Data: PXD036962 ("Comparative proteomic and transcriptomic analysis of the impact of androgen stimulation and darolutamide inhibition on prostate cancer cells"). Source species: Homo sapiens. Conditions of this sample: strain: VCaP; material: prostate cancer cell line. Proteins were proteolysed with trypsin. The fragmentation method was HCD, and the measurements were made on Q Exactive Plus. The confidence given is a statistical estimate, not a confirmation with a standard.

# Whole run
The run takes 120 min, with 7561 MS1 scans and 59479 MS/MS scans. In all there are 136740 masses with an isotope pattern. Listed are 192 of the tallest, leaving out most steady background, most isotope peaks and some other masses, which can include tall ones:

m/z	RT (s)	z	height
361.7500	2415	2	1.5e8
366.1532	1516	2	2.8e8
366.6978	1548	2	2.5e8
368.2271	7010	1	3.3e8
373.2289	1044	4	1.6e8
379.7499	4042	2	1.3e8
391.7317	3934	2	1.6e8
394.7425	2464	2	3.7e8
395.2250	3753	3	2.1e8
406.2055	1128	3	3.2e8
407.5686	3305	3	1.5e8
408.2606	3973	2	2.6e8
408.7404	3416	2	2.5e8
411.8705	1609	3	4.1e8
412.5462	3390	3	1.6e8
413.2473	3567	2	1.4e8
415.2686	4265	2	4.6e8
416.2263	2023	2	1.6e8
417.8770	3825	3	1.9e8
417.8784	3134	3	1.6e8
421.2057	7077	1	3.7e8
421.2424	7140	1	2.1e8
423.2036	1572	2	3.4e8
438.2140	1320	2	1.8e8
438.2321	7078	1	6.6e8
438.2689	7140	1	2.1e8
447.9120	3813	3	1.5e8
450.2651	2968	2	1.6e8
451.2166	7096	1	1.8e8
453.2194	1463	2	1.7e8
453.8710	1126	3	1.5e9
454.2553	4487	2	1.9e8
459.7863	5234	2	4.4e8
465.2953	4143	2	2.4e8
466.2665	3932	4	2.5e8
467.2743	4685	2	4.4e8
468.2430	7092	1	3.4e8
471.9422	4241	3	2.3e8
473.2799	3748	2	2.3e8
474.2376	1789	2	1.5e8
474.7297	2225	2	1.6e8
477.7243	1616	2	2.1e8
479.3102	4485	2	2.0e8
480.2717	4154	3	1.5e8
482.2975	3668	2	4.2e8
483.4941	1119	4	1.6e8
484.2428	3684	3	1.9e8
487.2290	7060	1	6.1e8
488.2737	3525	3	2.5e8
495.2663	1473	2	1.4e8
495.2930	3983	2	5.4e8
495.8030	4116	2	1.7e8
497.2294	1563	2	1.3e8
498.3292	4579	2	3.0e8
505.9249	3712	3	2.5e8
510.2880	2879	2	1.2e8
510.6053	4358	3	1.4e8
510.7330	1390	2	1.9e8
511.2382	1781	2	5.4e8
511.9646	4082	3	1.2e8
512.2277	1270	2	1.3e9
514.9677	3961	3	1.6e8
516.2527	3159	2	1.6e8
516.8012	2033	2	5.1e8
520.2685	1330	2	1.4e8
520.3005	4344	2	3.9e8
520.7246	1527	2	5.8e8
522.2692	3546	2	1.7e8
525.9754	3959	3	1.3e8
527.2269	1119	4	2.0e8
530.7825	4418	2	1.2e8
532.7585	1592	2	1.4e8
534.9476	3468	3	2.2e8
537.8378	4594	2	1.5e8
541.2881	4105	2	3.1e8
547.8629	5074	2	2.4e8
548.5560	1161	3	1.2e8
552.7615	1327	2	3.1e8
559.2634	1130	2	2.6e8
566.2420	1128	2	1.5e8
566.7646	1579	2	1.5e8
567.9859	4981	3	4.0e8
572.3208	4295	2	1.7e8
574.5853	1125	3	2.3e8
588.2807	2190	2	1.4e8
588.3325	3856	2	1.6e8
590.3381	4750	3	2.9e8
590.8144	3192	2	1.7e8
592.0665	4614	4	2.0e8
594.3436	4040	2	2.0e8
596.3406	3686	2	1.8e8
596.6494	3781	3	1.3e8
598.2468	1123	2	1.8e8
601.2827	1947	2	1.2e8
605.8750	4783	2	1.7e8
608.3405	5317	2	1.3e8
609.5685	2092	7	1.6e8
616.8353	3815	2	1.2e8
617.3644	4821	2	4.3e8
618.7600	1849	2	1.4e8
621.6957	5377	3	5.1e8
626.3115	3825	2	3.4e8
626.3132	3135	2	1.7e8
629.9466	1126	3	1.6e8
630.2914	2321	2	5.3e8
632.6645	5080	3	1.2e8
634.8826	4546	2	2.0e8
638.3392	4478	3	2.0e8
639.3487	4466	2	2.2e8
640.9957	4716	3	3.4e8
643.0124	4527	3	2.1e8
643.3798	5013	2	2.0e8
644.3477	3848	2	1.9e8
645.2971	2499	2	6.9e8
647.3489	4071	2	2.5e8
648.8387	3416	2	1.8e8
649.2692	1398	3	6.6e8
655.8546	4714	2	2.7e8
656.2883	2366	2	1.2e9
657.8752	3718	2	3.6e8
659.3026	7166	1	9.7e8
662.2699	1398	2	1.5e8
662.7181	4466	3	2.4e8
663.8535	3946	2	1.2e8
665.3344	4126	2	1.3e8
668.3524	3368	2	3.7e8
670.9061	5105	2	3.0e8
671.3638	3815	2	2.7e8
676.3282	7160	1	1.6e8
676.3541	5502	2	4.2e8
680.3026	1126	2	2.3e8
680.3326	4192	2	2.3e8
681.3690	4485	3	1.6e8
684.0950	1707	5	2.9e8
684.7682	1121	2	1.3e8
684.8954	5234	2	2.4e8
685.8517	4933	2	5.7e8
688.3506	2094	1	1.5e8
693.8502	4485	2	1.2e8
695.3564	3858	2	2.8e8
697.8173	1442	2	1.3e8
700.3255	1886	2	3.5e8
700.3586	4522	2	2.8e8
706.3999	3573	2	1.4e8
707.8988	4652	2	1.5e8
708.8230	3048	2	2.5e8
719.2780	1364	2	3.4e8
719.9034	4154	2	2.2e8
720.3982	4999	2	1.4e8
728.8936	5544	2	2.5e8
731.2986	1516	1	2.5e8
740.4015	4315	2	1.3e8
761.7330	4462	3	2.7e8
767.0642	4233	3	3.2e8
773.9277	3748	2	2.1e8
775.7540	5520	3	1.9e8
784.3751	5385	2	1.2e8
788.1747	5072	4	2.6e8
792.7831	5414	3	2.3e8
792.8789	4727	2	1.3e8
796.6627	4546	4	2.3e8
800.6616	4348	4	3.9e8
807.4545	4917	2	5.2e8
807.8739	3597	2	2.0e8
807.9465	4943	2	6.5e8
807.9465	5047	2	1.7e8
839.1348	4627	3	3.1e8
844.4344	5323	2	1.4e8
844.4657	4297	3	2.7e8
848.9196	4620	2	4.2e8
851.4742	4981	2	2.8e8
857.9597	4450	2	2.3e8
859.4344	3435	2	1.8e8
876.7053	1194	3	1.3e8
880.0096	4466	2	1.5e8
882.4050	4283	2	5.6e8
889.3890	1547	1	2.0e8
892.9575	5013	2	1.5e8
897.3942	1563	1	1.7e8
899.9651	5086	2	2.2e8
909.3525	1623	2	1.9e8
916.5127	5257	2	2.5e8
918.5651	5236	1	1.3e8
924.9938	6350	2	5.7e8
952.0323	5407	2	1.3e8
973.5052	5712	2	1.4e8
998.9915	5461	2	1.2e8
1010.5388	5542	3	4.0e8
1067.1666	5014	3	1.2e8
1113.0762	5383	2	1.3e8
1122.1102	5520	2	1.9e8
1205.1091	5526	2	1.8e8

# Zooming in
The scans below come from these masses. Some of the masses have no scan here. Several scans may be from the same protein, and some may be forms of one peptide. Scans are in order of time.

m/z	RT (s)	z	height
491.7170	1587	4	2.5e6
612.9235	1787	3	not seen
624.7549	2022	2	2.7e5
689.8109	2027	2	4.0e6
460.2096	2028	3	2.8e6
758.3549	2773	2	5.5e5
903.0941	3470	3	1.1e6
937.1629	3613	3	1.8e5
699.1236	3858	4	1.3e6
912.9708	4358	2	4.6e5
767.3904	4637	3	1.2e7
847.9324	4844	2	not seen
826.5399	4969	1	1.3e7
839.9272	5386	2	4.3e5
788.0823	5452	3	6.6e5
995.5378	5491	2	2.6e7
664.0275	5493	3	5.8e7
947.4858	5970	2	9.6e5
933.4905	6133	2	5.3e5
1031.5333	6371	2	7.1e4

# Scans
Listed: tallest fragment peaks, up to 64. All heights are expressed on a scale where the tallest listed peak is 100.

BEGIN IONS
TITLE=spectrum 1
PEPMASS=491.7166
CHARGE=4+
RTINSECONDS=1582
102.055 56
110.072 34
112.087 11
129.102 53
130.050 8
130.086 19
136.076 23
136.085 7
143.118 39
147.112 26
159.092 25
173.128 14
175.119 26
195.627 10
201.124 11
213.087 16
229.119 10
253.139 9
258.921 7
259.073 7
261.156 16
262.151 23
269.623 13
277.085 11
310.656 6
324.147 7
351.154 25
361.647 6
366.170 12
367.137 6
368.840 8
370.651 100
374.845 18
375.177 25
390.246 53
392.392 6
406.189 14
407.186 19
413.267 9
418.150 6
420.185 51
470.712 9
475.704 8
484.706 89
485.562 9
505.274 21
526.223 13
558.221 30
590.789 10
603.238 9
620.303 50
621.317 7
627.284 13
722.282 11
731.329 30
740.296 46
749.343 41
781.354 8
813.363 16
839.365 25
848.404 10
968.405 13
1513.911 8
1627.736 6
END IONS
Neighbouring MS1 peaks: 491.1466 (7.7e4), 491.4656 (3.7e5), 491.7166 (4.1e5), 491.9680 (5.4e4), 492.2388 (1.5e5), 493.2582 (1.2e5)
Annotation:
  147.112 y1
  390.246 y3
  195.627 y3++
  505.274 y4
  253.139 y4++
  620.303 y5
  310.656 y5++
  749.343 y6
  375.177 y6++
  848.404 y7
  269.623 b4++
  740.296 b6
  370.651 b6++
  839.365 b7
  420.185 b7++
  968.405 b8
  484.706 b8++
  558.221 b9++
  129.102 y1-H2O
  130.086 y1-NH3
  731.329 y6-H2O
  366.170 y6-H2O++
  406.189 b3-NH3
  722.282 b6-H2O
  361.647 b6-H2O++
  475.704 b8-H2O++
  201.124 int(VE-CO)
  229.119 int(VE)
  259.073 int(EM[Oxidation]-H2O)
  277.085 int(EM[Oxidation])
  102.055 imm. E
  110.072 imm. H
  112.087 imm. R-NH3
Candidates, best first:
#1 HREDSDVEM[Oxidation]VEDDSRK with an M+1 precursor (confident)

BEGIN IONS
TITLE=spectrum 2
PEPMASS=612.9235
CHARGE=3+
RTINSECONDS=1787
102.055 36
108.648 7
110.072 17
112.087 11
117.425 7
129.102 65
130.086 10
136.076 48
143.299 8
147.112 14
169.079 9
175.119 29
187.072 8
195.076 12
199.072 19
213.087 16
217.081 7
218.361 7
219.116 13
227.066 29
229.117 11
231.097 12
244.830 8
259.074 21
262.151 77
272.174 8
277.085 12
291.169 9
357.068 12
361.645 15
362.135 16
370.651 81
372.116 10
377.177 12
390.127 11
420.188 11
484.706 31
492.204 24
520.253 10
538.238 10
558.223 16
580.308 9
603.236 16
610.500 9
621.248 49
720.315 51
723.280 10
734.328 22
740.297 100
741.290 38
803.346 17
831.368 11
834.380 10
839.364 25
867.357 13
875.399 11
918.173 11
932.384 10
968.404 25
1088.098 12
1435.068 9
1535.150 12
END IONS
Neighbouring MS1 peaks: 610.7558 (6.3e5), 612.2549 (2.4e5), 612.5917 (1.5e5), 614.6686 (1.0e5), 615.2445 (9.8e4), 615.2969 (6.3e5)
Annotation:
  175.119 y1
  262.151 y2
  377.177 y3
  492.204 y4
  621.248 y5
  720.315 y6
  867.357 y7
  538.238 b4
  740.297 b6
  370.651 b6++
  839.364 b7
  420.188 b7++
  968.404 b8
  484.706 b8++
  558.223 b9++
  603.236 y5-H2O
  361.645 b6-H2O++
  362.135 b6-NH3++
  229.117 int(VE)
  259.074 int(EM[Oxidation]-H2O)
  277.085 int(EM[Oxidation])
  102.055 imm. E
  110.072 imm. H
  112.087 imm. R-NH3
Candidates, best first:
#1 HREDSDVEM[Oxidation]VEDDSR with an M+2 precursor (confident)

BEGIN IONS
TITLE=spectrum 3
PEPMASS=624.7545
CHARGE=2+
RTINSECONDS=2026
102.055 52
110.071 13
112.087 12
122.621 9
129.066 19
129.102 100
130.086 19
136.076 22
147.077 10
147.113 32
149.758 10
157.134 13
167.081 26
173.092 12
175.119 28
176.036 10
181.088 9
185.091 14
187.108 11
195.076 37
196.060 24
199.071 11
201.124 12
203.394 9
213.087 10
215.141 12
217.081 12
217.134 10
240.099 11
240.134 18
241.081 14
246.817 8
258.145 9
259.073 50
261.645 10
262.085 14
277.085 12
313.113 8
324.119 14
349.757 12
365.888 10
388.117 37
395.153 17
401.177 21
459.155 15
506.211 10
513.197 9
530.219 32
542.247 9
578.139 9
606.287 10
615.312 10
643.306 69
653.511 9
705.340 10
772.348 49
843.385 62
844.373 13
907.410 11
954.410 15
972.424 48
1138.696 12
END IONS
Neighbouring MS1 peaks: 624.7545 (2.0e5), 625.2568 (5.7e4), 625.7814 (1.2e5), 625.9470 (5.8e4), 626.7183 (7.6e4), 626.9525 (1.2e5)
Annotation:
  175.119 y1
  401.177 y3
  530.219 y4
  643.306 y5
  772.348 y6
  843.385 y7
  972.424 y8
  277.085 b2
  513.197 y4-NH3
  954.410 y8-H2O
  213.087 b2-CH4SO
  259.073 b2-H2O
  388.117 b3-H2O
  459.155 b4-H2O
  102.055 a1
  112.087 imm. R-NH3
Candidates, best first:
#1 EM[Oxidation]EAELED[Dehydrated]ER (likely)
#2 EM[Oxidation]EAELEDE[Dehydrated]R (unlikely)
These differ only in where the modification sits.

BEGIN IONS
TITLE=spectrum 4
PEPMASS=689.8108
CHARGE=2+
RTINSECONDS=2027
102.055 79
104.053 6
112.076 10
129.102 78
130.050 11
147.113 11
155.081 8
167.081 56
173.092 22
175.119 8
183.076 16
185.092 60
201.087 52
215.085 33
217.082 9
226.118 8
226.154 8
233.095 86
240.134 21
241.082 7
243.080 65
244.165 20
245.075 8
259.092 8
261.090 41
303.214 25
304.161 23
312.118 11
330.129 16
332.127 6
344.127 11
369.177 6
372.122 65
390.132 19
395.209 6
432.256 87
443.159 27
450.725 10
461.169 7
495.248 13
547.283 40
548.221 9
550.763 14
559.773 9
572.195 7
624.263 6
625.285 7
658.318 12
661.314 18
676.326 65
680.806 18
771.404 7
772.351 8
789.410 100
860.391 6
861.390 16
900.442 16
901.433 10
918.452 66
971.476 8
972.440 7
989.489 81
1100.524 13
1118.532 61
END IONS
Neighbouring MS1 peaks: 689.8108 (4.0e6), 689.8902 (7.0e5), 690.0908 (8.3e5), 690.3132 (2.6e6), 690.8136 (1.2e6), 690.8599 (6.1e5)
Annotation:
  147.113 y1
  303.214 y2
  432.256 y3
  547.283 y4
  676.326 y5
  789.410 y6
  395.209 y6++
  918.452 y7
  989.489 y8
  495.248 y8++
  1118.532 y9
  559.773 y9++
  625.285 y10++
  261.090 b2
  390.132 b3
  461.169 b4
  129.102 y1-H2O
  658.318 y5-H2O
  771.404 y6-H2O
  900.442 y7-H2O
  901.433 y7-NH3
  450.725 y7-H2O++
  971.476 y8-H2O
  1100.524 y9-H2O
  550.763 y9-H2O++
  243.080 b2-H2O
  372.122 b3-H2O
  443.159 b4-H2O
  102.055 a1
  233.095 a2
  680.806 precursor-H2O++
  173.092 int(EA-CO)
  183.076 int(EA-H2O)
  201.087 int(EA)
  217.082 int(ED-CO)
  245.075 int(ED)
  312.118 int(EAE-H2O)
  330.129 int(EAE)
  332.127 int(MEA)
  104.053 imm. M
Candidates, best first:
#1 EMEAELEDERK (confident)

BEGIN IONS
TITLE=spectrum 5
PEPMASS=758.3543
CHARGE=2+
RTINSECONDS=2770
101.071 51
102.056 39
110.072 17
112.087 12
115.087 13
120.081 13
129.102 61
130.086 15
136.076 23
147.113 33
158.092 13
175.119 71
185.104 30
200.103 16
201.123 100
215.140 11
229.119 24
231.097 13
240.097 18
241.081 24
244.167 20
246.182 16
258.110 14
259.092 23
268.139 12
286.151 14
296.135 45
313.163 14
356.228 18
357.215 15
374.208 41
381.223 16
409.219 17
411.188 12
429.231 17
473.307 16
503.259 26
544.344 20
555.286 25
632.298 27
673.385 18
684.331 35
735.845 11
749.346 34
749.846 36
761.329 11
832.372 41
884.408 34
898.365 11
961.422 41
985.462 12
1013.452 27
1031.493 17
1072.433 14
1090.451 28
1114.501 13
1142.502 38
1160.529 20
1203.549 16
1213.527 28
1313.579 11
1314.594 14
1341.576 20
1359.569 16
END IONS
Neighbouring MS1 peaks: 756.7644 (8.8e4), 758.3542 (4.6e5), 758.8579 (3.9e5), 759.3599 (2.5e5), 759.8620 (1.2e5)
Annotation:
  175.119 y1
  374.208 y3
  503.259 y4
  632.298 y5
  761.329 y6
  832.372 y7
  961.422 y8
  1090.451 y9
  1203.549 y10
  185.104 b1
  313.163 b2
  555.286 b4
  684.331 b5
  884.408 b7
  1013.452 b8
  1142.502 b9
  1213.527 b10
  1341.576 b11
  158.092 y1-NH3
  286.151 y2-NH3
  1072.433 y9-H2O
  1313.579 y11-H2O
  1314.594 y11-NH3
  296.135 b2-NH3
  409.219 b3-NH3
  985.462 a8
  1114.501 a9
  749.346 precursor-H2O++
  749.846 precursor-NH3++
  200.103 int(AQ)
  231.097 int(EE-CO)
  241.081 int(EE-H2O)
  259.092 int(EE)
  101.071 imm. Q
  102.056 imm. E
  112.087 imm. R-NH3
Candidates, best first:
#1 [Formyl]-RQLEEAEEEAQR (probable)

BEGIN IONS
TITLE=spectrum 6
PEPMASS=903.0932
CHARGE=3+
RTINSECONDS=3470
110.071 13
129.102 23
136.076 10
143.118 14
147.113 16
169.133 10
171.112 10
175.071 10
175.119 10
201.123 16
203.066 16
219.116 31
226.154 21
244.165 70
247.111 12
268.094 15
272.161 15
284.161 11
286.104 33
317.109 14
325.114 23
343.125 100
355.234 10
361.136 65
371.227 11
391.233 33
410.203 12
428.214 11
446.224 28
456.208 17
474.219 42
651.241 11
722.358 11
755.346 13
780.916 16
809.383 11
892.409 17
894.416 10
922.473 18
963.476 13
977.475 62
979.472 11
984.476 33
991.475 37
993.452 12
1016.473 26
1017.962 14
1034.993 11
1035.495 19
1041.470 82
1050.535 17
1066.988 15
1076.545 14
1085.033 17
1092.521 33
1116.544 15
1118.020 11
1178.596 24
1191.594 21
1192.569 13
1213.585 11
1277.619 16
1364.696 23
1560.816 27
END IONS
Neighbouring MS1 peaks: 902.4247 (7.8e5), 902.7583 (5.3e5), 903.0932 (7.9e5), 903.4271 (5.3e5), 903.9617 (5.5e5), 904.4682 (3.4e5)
Annotation:
  147.113 y1
  244.165 y2
  391.233 y3
  1041.470 y9
  1066.988 y19++
  203.066 b2
  361.136 b4
  474.219 b5
  129.102 y1-H2O
  226.154 y2-H2O
  809.383 y7-CH4SO
  977.475 y9-CH4SO
  1076.545 y10-CH4SO
  1034.993 y19-CH4SO++
  1192.569 y22-H2O++
  286.104 b3-H2O
  343.125 b4-H2O
  456.208 b5-H2O
  175.071 a2
  446.224 a5
  143.118 int(GI-CO)
  171.112 int(GI)
  201.123 int(VT)
  272.161 int(TGI)
  371.227 int(TGIV)
  651.241 int(PAGYM[Oxidation]D)
  110.071 imm. H
  136.076 imm. Y
  1035.495 y19-CH4SO++ isotope
Candidates, best first:
#1 DSTGIVTPSGTFHQHVPAGYM[Oxidation]DFPK with an M+2 precursor (probable)

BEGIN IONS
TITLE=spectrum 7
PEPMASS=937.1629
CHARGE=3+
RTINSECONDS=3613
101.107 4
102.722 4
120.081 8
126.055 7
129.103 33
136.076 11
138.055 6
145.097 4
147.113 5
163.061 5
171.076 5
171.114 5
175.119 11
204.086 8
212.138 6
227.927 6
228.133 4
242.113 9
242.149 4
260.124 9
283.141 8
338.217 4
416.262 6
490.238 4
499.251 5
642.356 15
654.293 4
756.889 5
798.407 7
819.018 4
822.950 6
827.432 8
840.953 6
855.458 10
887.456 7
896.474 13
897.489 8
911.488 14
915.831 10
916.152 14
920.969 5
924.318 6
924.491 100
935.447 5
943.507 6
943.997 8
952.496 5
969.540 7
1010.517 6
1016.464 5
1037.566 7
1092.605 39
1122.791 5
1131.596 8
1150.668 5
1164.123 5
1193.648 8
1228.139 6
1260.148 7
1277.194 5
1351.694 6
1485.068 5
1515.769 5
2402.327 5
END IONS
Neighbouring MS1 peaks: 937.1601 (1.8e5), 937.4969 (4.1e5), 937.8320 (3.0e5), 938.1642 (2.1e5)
Annotation:
  175.119 y1
  416.262 y4
  642.356 y6
  827.432 y8
  924.491 y9
  1037.566 y10
  1150.668 y11
  920.969 y17++
  969.540 b8
  756.889 b13++
  943.507 b16++
  338.217 b3-H2O
  101.107 a1
  915.831 precursor-CH4SO+++
  242.149 int(AVA)
  283.141 int(PGQ)
  499.251 int(QQEL)
Candidates, best first:
#1 KVQQELSRPGM[Oxidation]LEM[Oxidation]LLPGQPEAVAR (probable)

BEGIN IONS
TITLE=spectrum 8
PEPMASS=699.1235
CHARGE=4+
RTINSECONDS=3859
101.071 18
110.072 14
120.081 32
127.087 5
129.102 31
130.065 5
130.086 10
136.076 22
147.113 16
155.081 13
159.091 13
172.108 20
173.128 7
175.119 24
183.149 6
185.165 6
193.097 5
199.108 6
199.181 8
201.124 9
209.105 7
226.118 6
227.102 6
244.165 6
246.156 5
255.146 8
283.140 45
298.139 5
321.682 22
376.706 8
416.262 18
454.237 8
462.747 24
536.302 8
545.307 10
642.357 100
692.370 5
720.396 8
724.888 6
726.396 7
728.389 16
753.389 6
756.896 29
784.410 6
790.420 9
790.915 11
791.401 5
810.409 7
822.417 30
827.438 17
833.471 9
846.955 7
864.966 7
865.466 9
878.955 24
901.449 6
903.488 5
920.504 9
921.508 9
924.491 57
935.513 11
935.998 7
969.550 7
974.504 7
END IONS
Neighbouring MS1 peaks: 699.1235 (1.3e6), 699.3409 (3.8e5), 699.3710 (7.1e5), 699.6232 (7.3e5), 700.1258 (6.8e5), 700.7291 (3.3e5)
Relative to scan 7, this peptide measures about 16.00 Da lighter. Recurring here: that scan's b8, b13++, y1, y4, y6, y8 and y9.
Annotation:
  175.119 y1
  246.156 y2
  416.262 y4
  545.307 y5
  642.357 y6
  321.682 y6++
  827.438 y8
  924.491 y9
  462.747 y9++
  969.550 b8
  692.370 b12++
  756.896 b13++
  822.417 b14++
  878.955 b15++
  753.389 y7-NH3
  376.706 y7-H2O++
  810.409 y8-NH3
  454.237 y9-NH3++
  127.087 int(PG-CO)
  155.081 int(PG)
  173.128 int(LS-CO)
  199.108 int(PE-CO)
  201.124 int(LS)
  226.118 int(QP)
  227.102 int(PE)
  283.140 int(PGQ)
  298.139 int(PEA)
  101.071 imm. Q
Candidates, best first:
#1 KVQQELSRPGM[Oxidation]LEMLLPGQPEAVAR (confident)

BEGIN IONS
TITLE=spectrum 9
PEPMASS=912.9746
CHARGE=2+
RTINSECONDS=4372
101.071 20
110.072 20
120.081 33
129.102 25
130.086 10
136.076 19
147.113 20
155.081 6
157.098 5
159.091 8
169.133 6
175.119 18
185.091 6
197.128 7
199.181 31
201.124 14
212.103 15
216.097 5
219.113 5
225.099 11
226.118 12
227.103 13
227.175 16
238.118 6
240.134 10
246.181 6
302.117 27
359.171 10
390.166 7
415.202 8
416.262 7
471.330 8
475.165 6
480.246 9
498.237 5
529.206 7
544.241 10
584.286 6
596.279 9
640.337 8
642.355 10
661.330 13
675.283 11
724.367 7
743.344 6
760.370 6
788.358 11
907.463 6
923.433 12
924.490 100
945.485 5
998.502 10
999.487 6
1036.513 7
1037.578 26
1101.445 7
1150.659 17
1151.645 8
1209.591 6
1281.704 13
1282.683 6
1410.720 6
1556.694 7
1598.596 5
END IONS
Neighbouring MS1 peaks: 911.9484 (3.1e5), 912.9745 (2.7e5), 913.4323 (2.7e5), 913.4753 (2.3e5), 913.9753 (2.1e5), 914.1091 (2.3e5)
Against scan 8, this peptide measures about 968.53 Da lighter. Recurring here: that scan's y1, y4, y6 and y9.
Annotation:
  175.119 y1
  416.262 y4
  642.355 y6
  924.490 y9
  1037.578 y10
  1150.659 y11
  1281.704 y12
  155.081 b2
  302.117 b3
  415.202 b4
  544.241 b5
  675.283 b6
  788.358 b7
  998.502 b9
  907.463 y9-NH3
  238.118 b3-CH4SO
  480.246 b5-CH4SO
  724.367 b7-CH4SO
  760.370 a7
  390.166 int(M[Oxidation]LE)
  101.071 imm. Q
Candidates, best first:
#1 PGM[Oxidation]LEMLLPGQPEAVAR (confident)

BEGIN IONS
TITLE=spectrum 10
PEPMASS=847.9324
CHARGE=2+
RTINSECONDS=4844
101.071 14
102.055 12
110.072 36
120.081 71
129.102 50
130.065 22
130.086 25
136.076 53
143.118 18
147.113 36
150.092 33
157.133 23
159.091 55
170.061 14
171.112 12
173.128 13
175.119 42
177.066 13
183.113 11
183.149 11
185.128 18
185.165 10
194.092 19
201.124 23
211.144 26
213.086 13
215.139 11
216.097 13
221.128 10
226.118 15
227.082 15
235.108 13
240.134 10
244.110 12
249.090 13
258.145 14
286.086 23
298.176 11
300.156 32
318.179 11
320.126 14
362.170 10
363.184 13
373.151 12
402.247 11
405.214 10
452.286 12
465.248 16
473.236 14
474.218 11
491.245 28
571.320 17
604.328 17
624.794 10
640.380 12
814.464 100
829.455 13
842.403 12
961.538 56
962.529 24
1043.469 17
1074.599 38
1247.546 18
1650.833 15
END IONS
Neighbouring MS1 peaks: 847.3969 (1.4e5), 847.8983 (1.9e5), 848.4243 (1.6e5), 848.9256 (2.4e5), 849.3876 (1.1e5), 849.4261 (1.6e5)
Annotation:
  147.113 y1
  363.184 y3
  491.245 y4
  604.328 y5
  814.464 y7
  961.538 y8
  244.110 b2
  373.151 b3
  129.102 y1-H2O
  130.086 y1-NH3
  258.145 y2-H2O
  473.236 y4-H2O
  474.218 y4-NH3
  452.286 int(PLIQ)
  101.071 imm. Q
  102.055 imm. E
  120.081 imm. F
  159.091 imm. W
Candidates, best first:
#1 WGETM[Oxidation]IFPLIQSEK (probable)
Looks chimeric with: IADFGFSNEFTFGNK (2+), giving b2 185.128, b3 300.156, y3 318.179, y4 465.248, y7 842.403

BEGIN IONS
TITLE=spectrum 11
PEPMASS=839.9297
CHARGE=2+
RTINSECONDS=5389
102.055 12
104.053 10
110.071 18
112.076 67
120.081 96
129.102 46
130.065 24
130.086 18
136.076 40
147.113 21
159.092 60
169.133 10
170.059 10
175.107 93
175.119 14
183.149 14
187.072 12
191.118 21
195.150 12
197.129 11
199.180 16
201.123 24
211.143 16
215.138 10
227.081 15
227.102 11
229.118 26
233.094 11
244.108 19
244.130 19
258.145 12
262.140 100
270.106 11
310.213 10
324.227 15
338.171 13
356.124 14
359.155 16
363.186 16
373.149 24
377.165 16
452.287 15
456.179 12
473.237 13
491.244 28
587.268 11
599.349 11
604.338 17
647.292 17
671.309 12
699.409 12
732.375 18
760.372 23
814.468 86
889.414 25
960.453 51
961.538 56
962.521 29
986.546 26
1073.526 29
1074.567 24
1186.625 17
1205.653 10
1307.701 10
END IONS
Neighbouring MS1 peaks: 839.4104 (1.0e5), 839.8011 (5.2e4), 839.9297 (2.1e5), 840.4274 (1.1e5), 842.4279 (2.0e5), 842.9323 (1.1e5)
Relative to scan 10, the neutral mass is about 16.01 Da lighter. The peaks in common include that scan's b2, b3, y1, y3, y4, y5, y7 and y8.
Annotation:
  147.113 y1
  363.186 y3
  491.244 y4
  604.338 y5
  814.468 y7
  961.538 y8
  1205.653 y10
  244.108 b2
  373.149 b3
  129.102 y1-H2O
  130.086 y1-NH3
  258.145 y2-H2O
  473.237 y4-H2O
  699.409 y6-H2O
  456.179 b4-H2O
  324.227 int(PLI)
  452.287 int(PLIQ)
  102.055 imm. E
  104.053 imm. M
  120.081 imm. F
  159.092 imm. W
Candidates, best first:
#1 WGETMIFPLIQSEK (confident)

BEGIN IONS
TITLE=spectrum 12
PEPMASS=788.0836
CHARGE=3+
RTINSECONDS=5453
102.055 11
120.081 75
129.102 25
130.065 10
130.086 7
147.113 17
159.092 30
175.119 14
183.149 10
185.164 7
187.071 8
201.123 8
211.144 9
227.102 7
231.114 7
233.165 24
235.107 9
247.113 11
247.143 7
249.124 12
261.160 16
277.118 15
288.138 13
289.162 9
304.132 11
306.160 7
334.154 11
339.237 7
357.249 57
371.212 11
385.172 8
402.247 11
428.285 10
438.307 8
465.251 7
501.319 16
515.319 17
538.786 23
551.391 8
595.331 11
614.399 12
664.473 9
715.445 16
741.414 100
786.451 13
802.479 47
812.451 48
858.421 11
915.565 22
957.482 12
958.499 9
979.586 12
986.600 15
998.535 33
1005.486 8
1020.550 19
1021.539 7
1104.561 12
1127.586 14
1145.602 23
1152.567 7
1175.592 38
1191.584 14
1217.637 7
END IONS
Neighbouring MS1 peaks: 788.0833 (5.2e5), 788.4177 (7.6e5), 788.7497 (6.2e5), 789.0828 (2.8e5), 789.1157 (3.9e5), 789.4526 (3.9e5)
Annotation:
  147.113 y1
  357.249 y3
  428.285 y4
  515.319 y5
  741.414 y7
  371.212 y7++
  812.451 y8
  998.535 y9
  1145.602 y10
  858.421 b7
  957.482 b8
  1104.561 b9
  1217.637 b10
  129.102 y1-H2O
  130.086 y1-NH3
  339.237 y3-H2O
  1127.586 y10-H2O
  183.149 int(PL-CO)
  211.144 int(PL)
  227.102 int(PE)
  233.165 int(FI-CO)
  247.143 int(VF)
  261.160 int(FI)
  306.160 int(FW-CO)
  334.154 int(FW)
  385.172 int(APES)
  102.055 imm. E
  120.081 imm. F
  159.092 imm. W
Candidates, best first:
#1 [Formyl]-ESKKEDLVFIFWAPESAPLK (possible)
#2 ESKK[Formyl]EDLVFIFWAPESAPLK (unlikely)
#3 ESK[Formyl]KEDLVFIFWAPESAPLK (unlikely)
#4 ES[Formyl]KKEDLVFIFWAPESAPLK (unlikely)
These differ only in where the modification sits.

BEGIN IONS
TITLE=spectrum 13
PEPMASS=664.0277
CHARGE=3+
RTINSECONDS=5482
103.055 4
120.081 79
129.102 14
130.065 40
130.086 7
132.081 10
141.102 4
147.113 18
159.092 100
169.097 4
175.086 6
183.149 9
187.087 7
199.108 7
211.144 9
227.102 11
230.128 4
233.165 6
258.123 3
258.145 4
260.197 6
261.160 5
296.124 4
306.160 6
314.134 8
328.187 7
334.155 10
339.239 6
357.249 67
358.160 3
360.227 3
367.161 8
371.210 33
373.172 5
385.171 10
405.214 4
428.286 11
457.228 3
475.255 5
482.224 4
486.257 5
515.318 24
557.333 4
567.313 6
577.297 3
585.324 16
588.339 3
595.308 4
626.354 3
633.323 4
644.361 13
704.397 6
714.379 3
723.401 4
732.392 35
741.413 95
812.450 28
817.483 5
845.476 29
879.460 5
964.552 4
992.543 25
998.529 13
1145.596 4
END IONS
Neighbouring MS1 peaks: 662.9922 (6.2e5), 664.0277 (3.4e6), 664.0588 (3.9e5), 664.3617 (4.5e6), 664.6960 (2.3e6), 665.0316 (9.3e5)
Annotation:
  147.113 y1
  260.197 y2
  357.249 y3
  428.286 y4
  515.318 y5
  644.361 y6
  741.413 y7
  371.210 y7++
  812.450 y8
  998.529 y9
  1145.596 y10
  258.145 b2
  373.172 b3
  187.087 b3++
  486.257 b4
  585.324 b5
  732.392 b6
  845.476 b7
  992.543 b8
  129.102 y1-H2O
  130.086 y1-NH3
  339.239 y3-H2O
  626.354 y6-H2O
  723.401 y7-H2O
  567.313 b5-H2O
  714.379 b6-H2O
  704.397 a6
  817.483 a7
  964.552 a8
  141.102 int(AP-CO)
  169.097 int(AP)
  183.149 int(PL-CO)
  199.108 int(PE-CO)
  211.144 int(PL)
  227.102 int(PE)
  230.128 int(WA-CO)
  233.165 int(FI-CO)
  258.123 int(WA)
  261.160 int(FI)
  296.124 int(PES-H2O)
  306.160 int(FW-CO)
  314.134 int(PES)
  328.187 int(DLV)
  334.155 int(FW)
  358.160 int(EDL)
  360.227 int(LVF)
  385.171 int(APES)
  457.228 int(EDLV)
  475.255 int(DLVF)
  482.224 int(PESAP)
  595.308 int(PESAPL)
  120.081 imm. F
  159.092 imm. W
Candidates, best first:
#1 KEDLVFIFWAPESAPLK (confident)

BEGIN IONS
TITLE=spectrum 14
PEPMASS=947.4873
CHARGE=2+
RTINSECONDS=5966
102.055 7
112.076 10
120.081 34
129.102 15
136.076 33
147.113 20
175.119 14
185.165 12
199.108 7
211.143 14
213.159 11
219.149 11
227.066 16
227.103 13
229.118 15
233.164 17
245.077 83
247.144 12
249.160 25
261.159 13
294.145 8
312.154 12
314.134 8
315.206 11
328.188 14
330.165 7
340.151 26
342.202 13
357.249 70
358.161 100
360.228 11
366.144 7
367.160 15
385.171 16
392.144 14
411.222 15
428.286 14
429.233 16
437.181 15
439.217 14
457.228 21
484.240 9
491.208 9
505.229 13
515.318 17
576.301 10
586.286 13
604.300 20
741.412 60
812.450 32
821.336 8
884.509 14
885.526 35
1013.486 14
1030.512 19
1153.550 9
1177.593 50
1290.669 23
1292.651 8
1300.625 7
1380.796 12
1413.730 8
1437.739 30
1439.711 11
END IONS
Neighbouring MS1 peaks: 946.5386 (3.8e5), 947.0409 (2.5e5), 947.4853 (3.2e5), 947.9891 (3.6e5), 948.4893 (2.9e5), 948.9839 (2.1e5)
Relative to scan 13, this peptide measures about 96.10 Da lighter. Recurring here: scan 13's y1, y3, y4, y5, y7 and y8.
Annotation:
  147.113 y1
  357.249 y3
  428.286 y4
  515.318 y5
  741.412 y7
  812.450 y8
  1030.512 y9
  1177.593 y10
  1290.669 y11
  1437.739 y12
  245.077 b2
  358.161 b3
  457.228 b4
  604.300 b5
  1153.550 b9
  129.102 y1-H2O
  1013.486 y9-NH3
  227.066 b2-H2O
  340.151 b3-H2O
  439.217 b4-H2O
  586.286 b5-H2O
  102.055 a1
  330.165 a3
  429.233 a4
  576.301 a5
  185.165 int(LV-CO)
  199.108 int(PE-CO)
  211.143 int(PL)
  213.159 int(LV)
  219.149 int(VF-CO)
  227.103 int(PE)
  229.118 int(DL)
  233.164 int(FI-CO)
  247.144 int(VF)
  261.159 int(FI)
  314.134 int(PES)
  328.188 int(DLV)
  360.228 int(LVF)
  366.144 int(FW[Dioxidation])
  385.171 int(APES)
  437.181 int(FW[Dioxidation]A)
  120.081 imm. F
Candidates, best first:
#1 EDLVFIFW[Dioxidation]APESAPLK (probable)

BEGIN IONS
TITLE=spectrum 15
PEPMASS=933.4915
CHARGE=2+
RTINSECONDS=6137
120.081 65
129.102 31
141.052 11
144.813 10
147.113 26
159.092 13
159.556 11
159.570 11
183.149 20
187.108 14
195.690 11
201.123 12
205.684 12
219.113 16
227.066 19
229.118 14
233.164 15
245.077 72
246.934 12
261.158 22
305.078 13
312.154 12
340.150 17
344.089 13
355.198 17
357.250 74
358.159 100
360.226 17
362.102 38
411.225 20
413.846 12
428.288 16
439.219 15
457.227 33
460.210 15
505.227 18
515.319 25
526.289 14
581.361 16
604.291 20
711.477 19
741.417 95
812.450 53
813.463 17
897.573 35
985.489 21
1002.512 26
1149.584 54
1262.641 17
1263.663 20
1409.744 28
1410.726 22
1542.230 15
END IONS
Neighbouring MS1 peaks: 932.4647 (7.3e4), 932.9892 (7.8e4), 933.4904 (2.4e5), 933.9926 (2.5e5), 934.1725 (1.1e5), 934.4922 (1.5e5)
Relative to scan 14, this peptide measures about 27.99 Da lighter. Recurring here: that scan's b4, b5, y1, y3, y4, y5, y7 and y8. Shifted by that mass: that scan's y9 to 1002.512, y10 to 1149.584, y12 to 1409.744.
Annotation:
  147.113 y1
  357.250 y3
  428.288 y4
  515.319 y5
  741.417 y7
  812.450 y8
  1002.512 y9
  1149.584 y10
  1409.744 y12
  245.077 b2
  358.159 b3
  457.227 b4
  604.291 b5
  129.102 y1-H2O
  985.489 y9-NH3
  227.066 b2-H2O
  340.150 b3-H2O
  439.219 b4-H2O
  201.123 int(DL-CO)
  229.118 int(DL)
  233.164 int(FI-CO)
  261.158 int(FI)
  360.226 int(LVF)
  120.081 imm. F
  159.092 imm. W
Candidates, best first:
#1 EDLVFIFW[Trp->Kynurenin]APESAPLK (probable)

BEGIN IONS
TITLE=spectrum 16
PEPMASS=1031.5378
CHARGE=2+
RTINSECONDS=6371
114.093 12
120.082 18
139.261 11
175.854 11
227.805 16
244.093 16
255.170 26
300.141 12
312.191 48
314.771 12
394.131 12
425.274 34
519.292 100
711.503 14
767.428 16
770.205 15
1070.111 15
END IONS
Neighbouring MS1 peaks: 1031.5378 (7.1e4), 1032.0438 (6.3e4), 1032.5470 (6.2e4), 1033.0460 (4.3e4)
Annotation:
  519.292 y5
  255.170 b2
  312.191 b3
  425.274 b4
  767.428 b7
  114.093 a1
  244.093 int(DQ)
  120.082 imm. F
Candidates, best first:
#1 [Formyl]-IIGLDQVAGM[Oxidation]SETALPGAFK (possible)

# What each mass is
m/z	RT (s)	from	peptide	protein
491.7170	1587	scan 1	HREDSDVEM[Oxidation]VEDDSRK with an M+1 precursor	MLH1
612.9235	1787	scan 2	HREDSDVEM[Oxidation]VEDDSR with an M+2 precursor	MLH1
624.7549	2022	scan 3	EM[Oxidation]EAELED[Dehydrated]ER (site uncertain)	MYH9
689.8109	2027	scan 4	EMEAELEDERK	MYH9
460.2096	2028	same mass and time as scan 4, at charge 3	EMEAELEDERK	MYH9
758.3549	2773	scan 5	[Formyl]-RQLEEAEEEAQR	MYH9
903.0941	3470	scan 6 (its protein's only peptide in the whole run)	DSTGIVTPSGTFHQHVPAGYM[Oxidation]DFPK with an M+2 precursor	ANKRD17 (rests on one peptide)
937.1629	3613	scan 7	KVQQELSRPGM[Oxidation]LEM[Oxidation]LLPGQPEAVAR	GSS
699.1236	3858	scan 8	KVQQELSRPGM[Oxidation]LEMLLPGQPEAVAR	GSS
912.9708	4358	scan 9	PGM[Oxidation]LEMLLPGQPEAVAR	GSS
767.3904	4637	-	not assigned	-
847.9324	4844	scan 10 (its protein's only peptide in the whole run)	WGETM[Oxidation]IFPLIQSEK	TC2N (rests on one peptide)
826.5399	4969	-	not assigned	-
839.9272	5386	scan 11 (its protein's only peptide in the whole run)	WGETMIFPLIQSEK	TC2N (rests on one peptide)
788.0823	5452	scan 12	[Formyl]-ESKKEDLVFIFWAPESAPLK (only a guess)	CFL1 (or a close relative), if the peptide is right
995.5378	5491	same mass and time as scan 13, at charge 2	KEDLVFIFWAPESAPLK	CFL1 (or a close relative)
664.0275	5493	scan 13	KEDLVFIFWAPESAPLK	CFL1 (or a close relative)
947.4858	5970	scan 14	EDLVFIFW[Dioxidation]APESAPLK	CFL1 (or a close relative)
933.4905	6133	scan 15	EDLVFIFW[Trp->Kynurenin]APESAPLK	CFL1 (or a close relative)
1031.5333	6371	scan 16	[Formyl]-IIGLDQVAGM[Oxidation]SETALPGAFK (only a guess)	MYH9, if the peptide is right

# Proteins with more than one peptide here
- Scans 1 and 2: 2 peptides of DNA mismatch repair protein Mlh1 (MLH1, P40692). These scans cover residues 473-488 of its 756 residues.
- Scans 3, 4 and 5: 3 peptides of Myosin-9 (MYH9, P35579). These scans cover residues 1593-1603 and 1877-1888 of its 1960 residues. Scan 16 may belong here too.
- Scans 7, 8 and 9: 2 peptides of Glutathione synthetase (GSS, P48637). These scans cover residues 306-330 of its 474 residues.
- Scans 13, 14 and 15: 2 peptides of Cofilin-1 (CFL1, P23528). These scans cover residues 96-112 of its 166 residues. Each could also come from a close relative. Scan 12 may belong here too.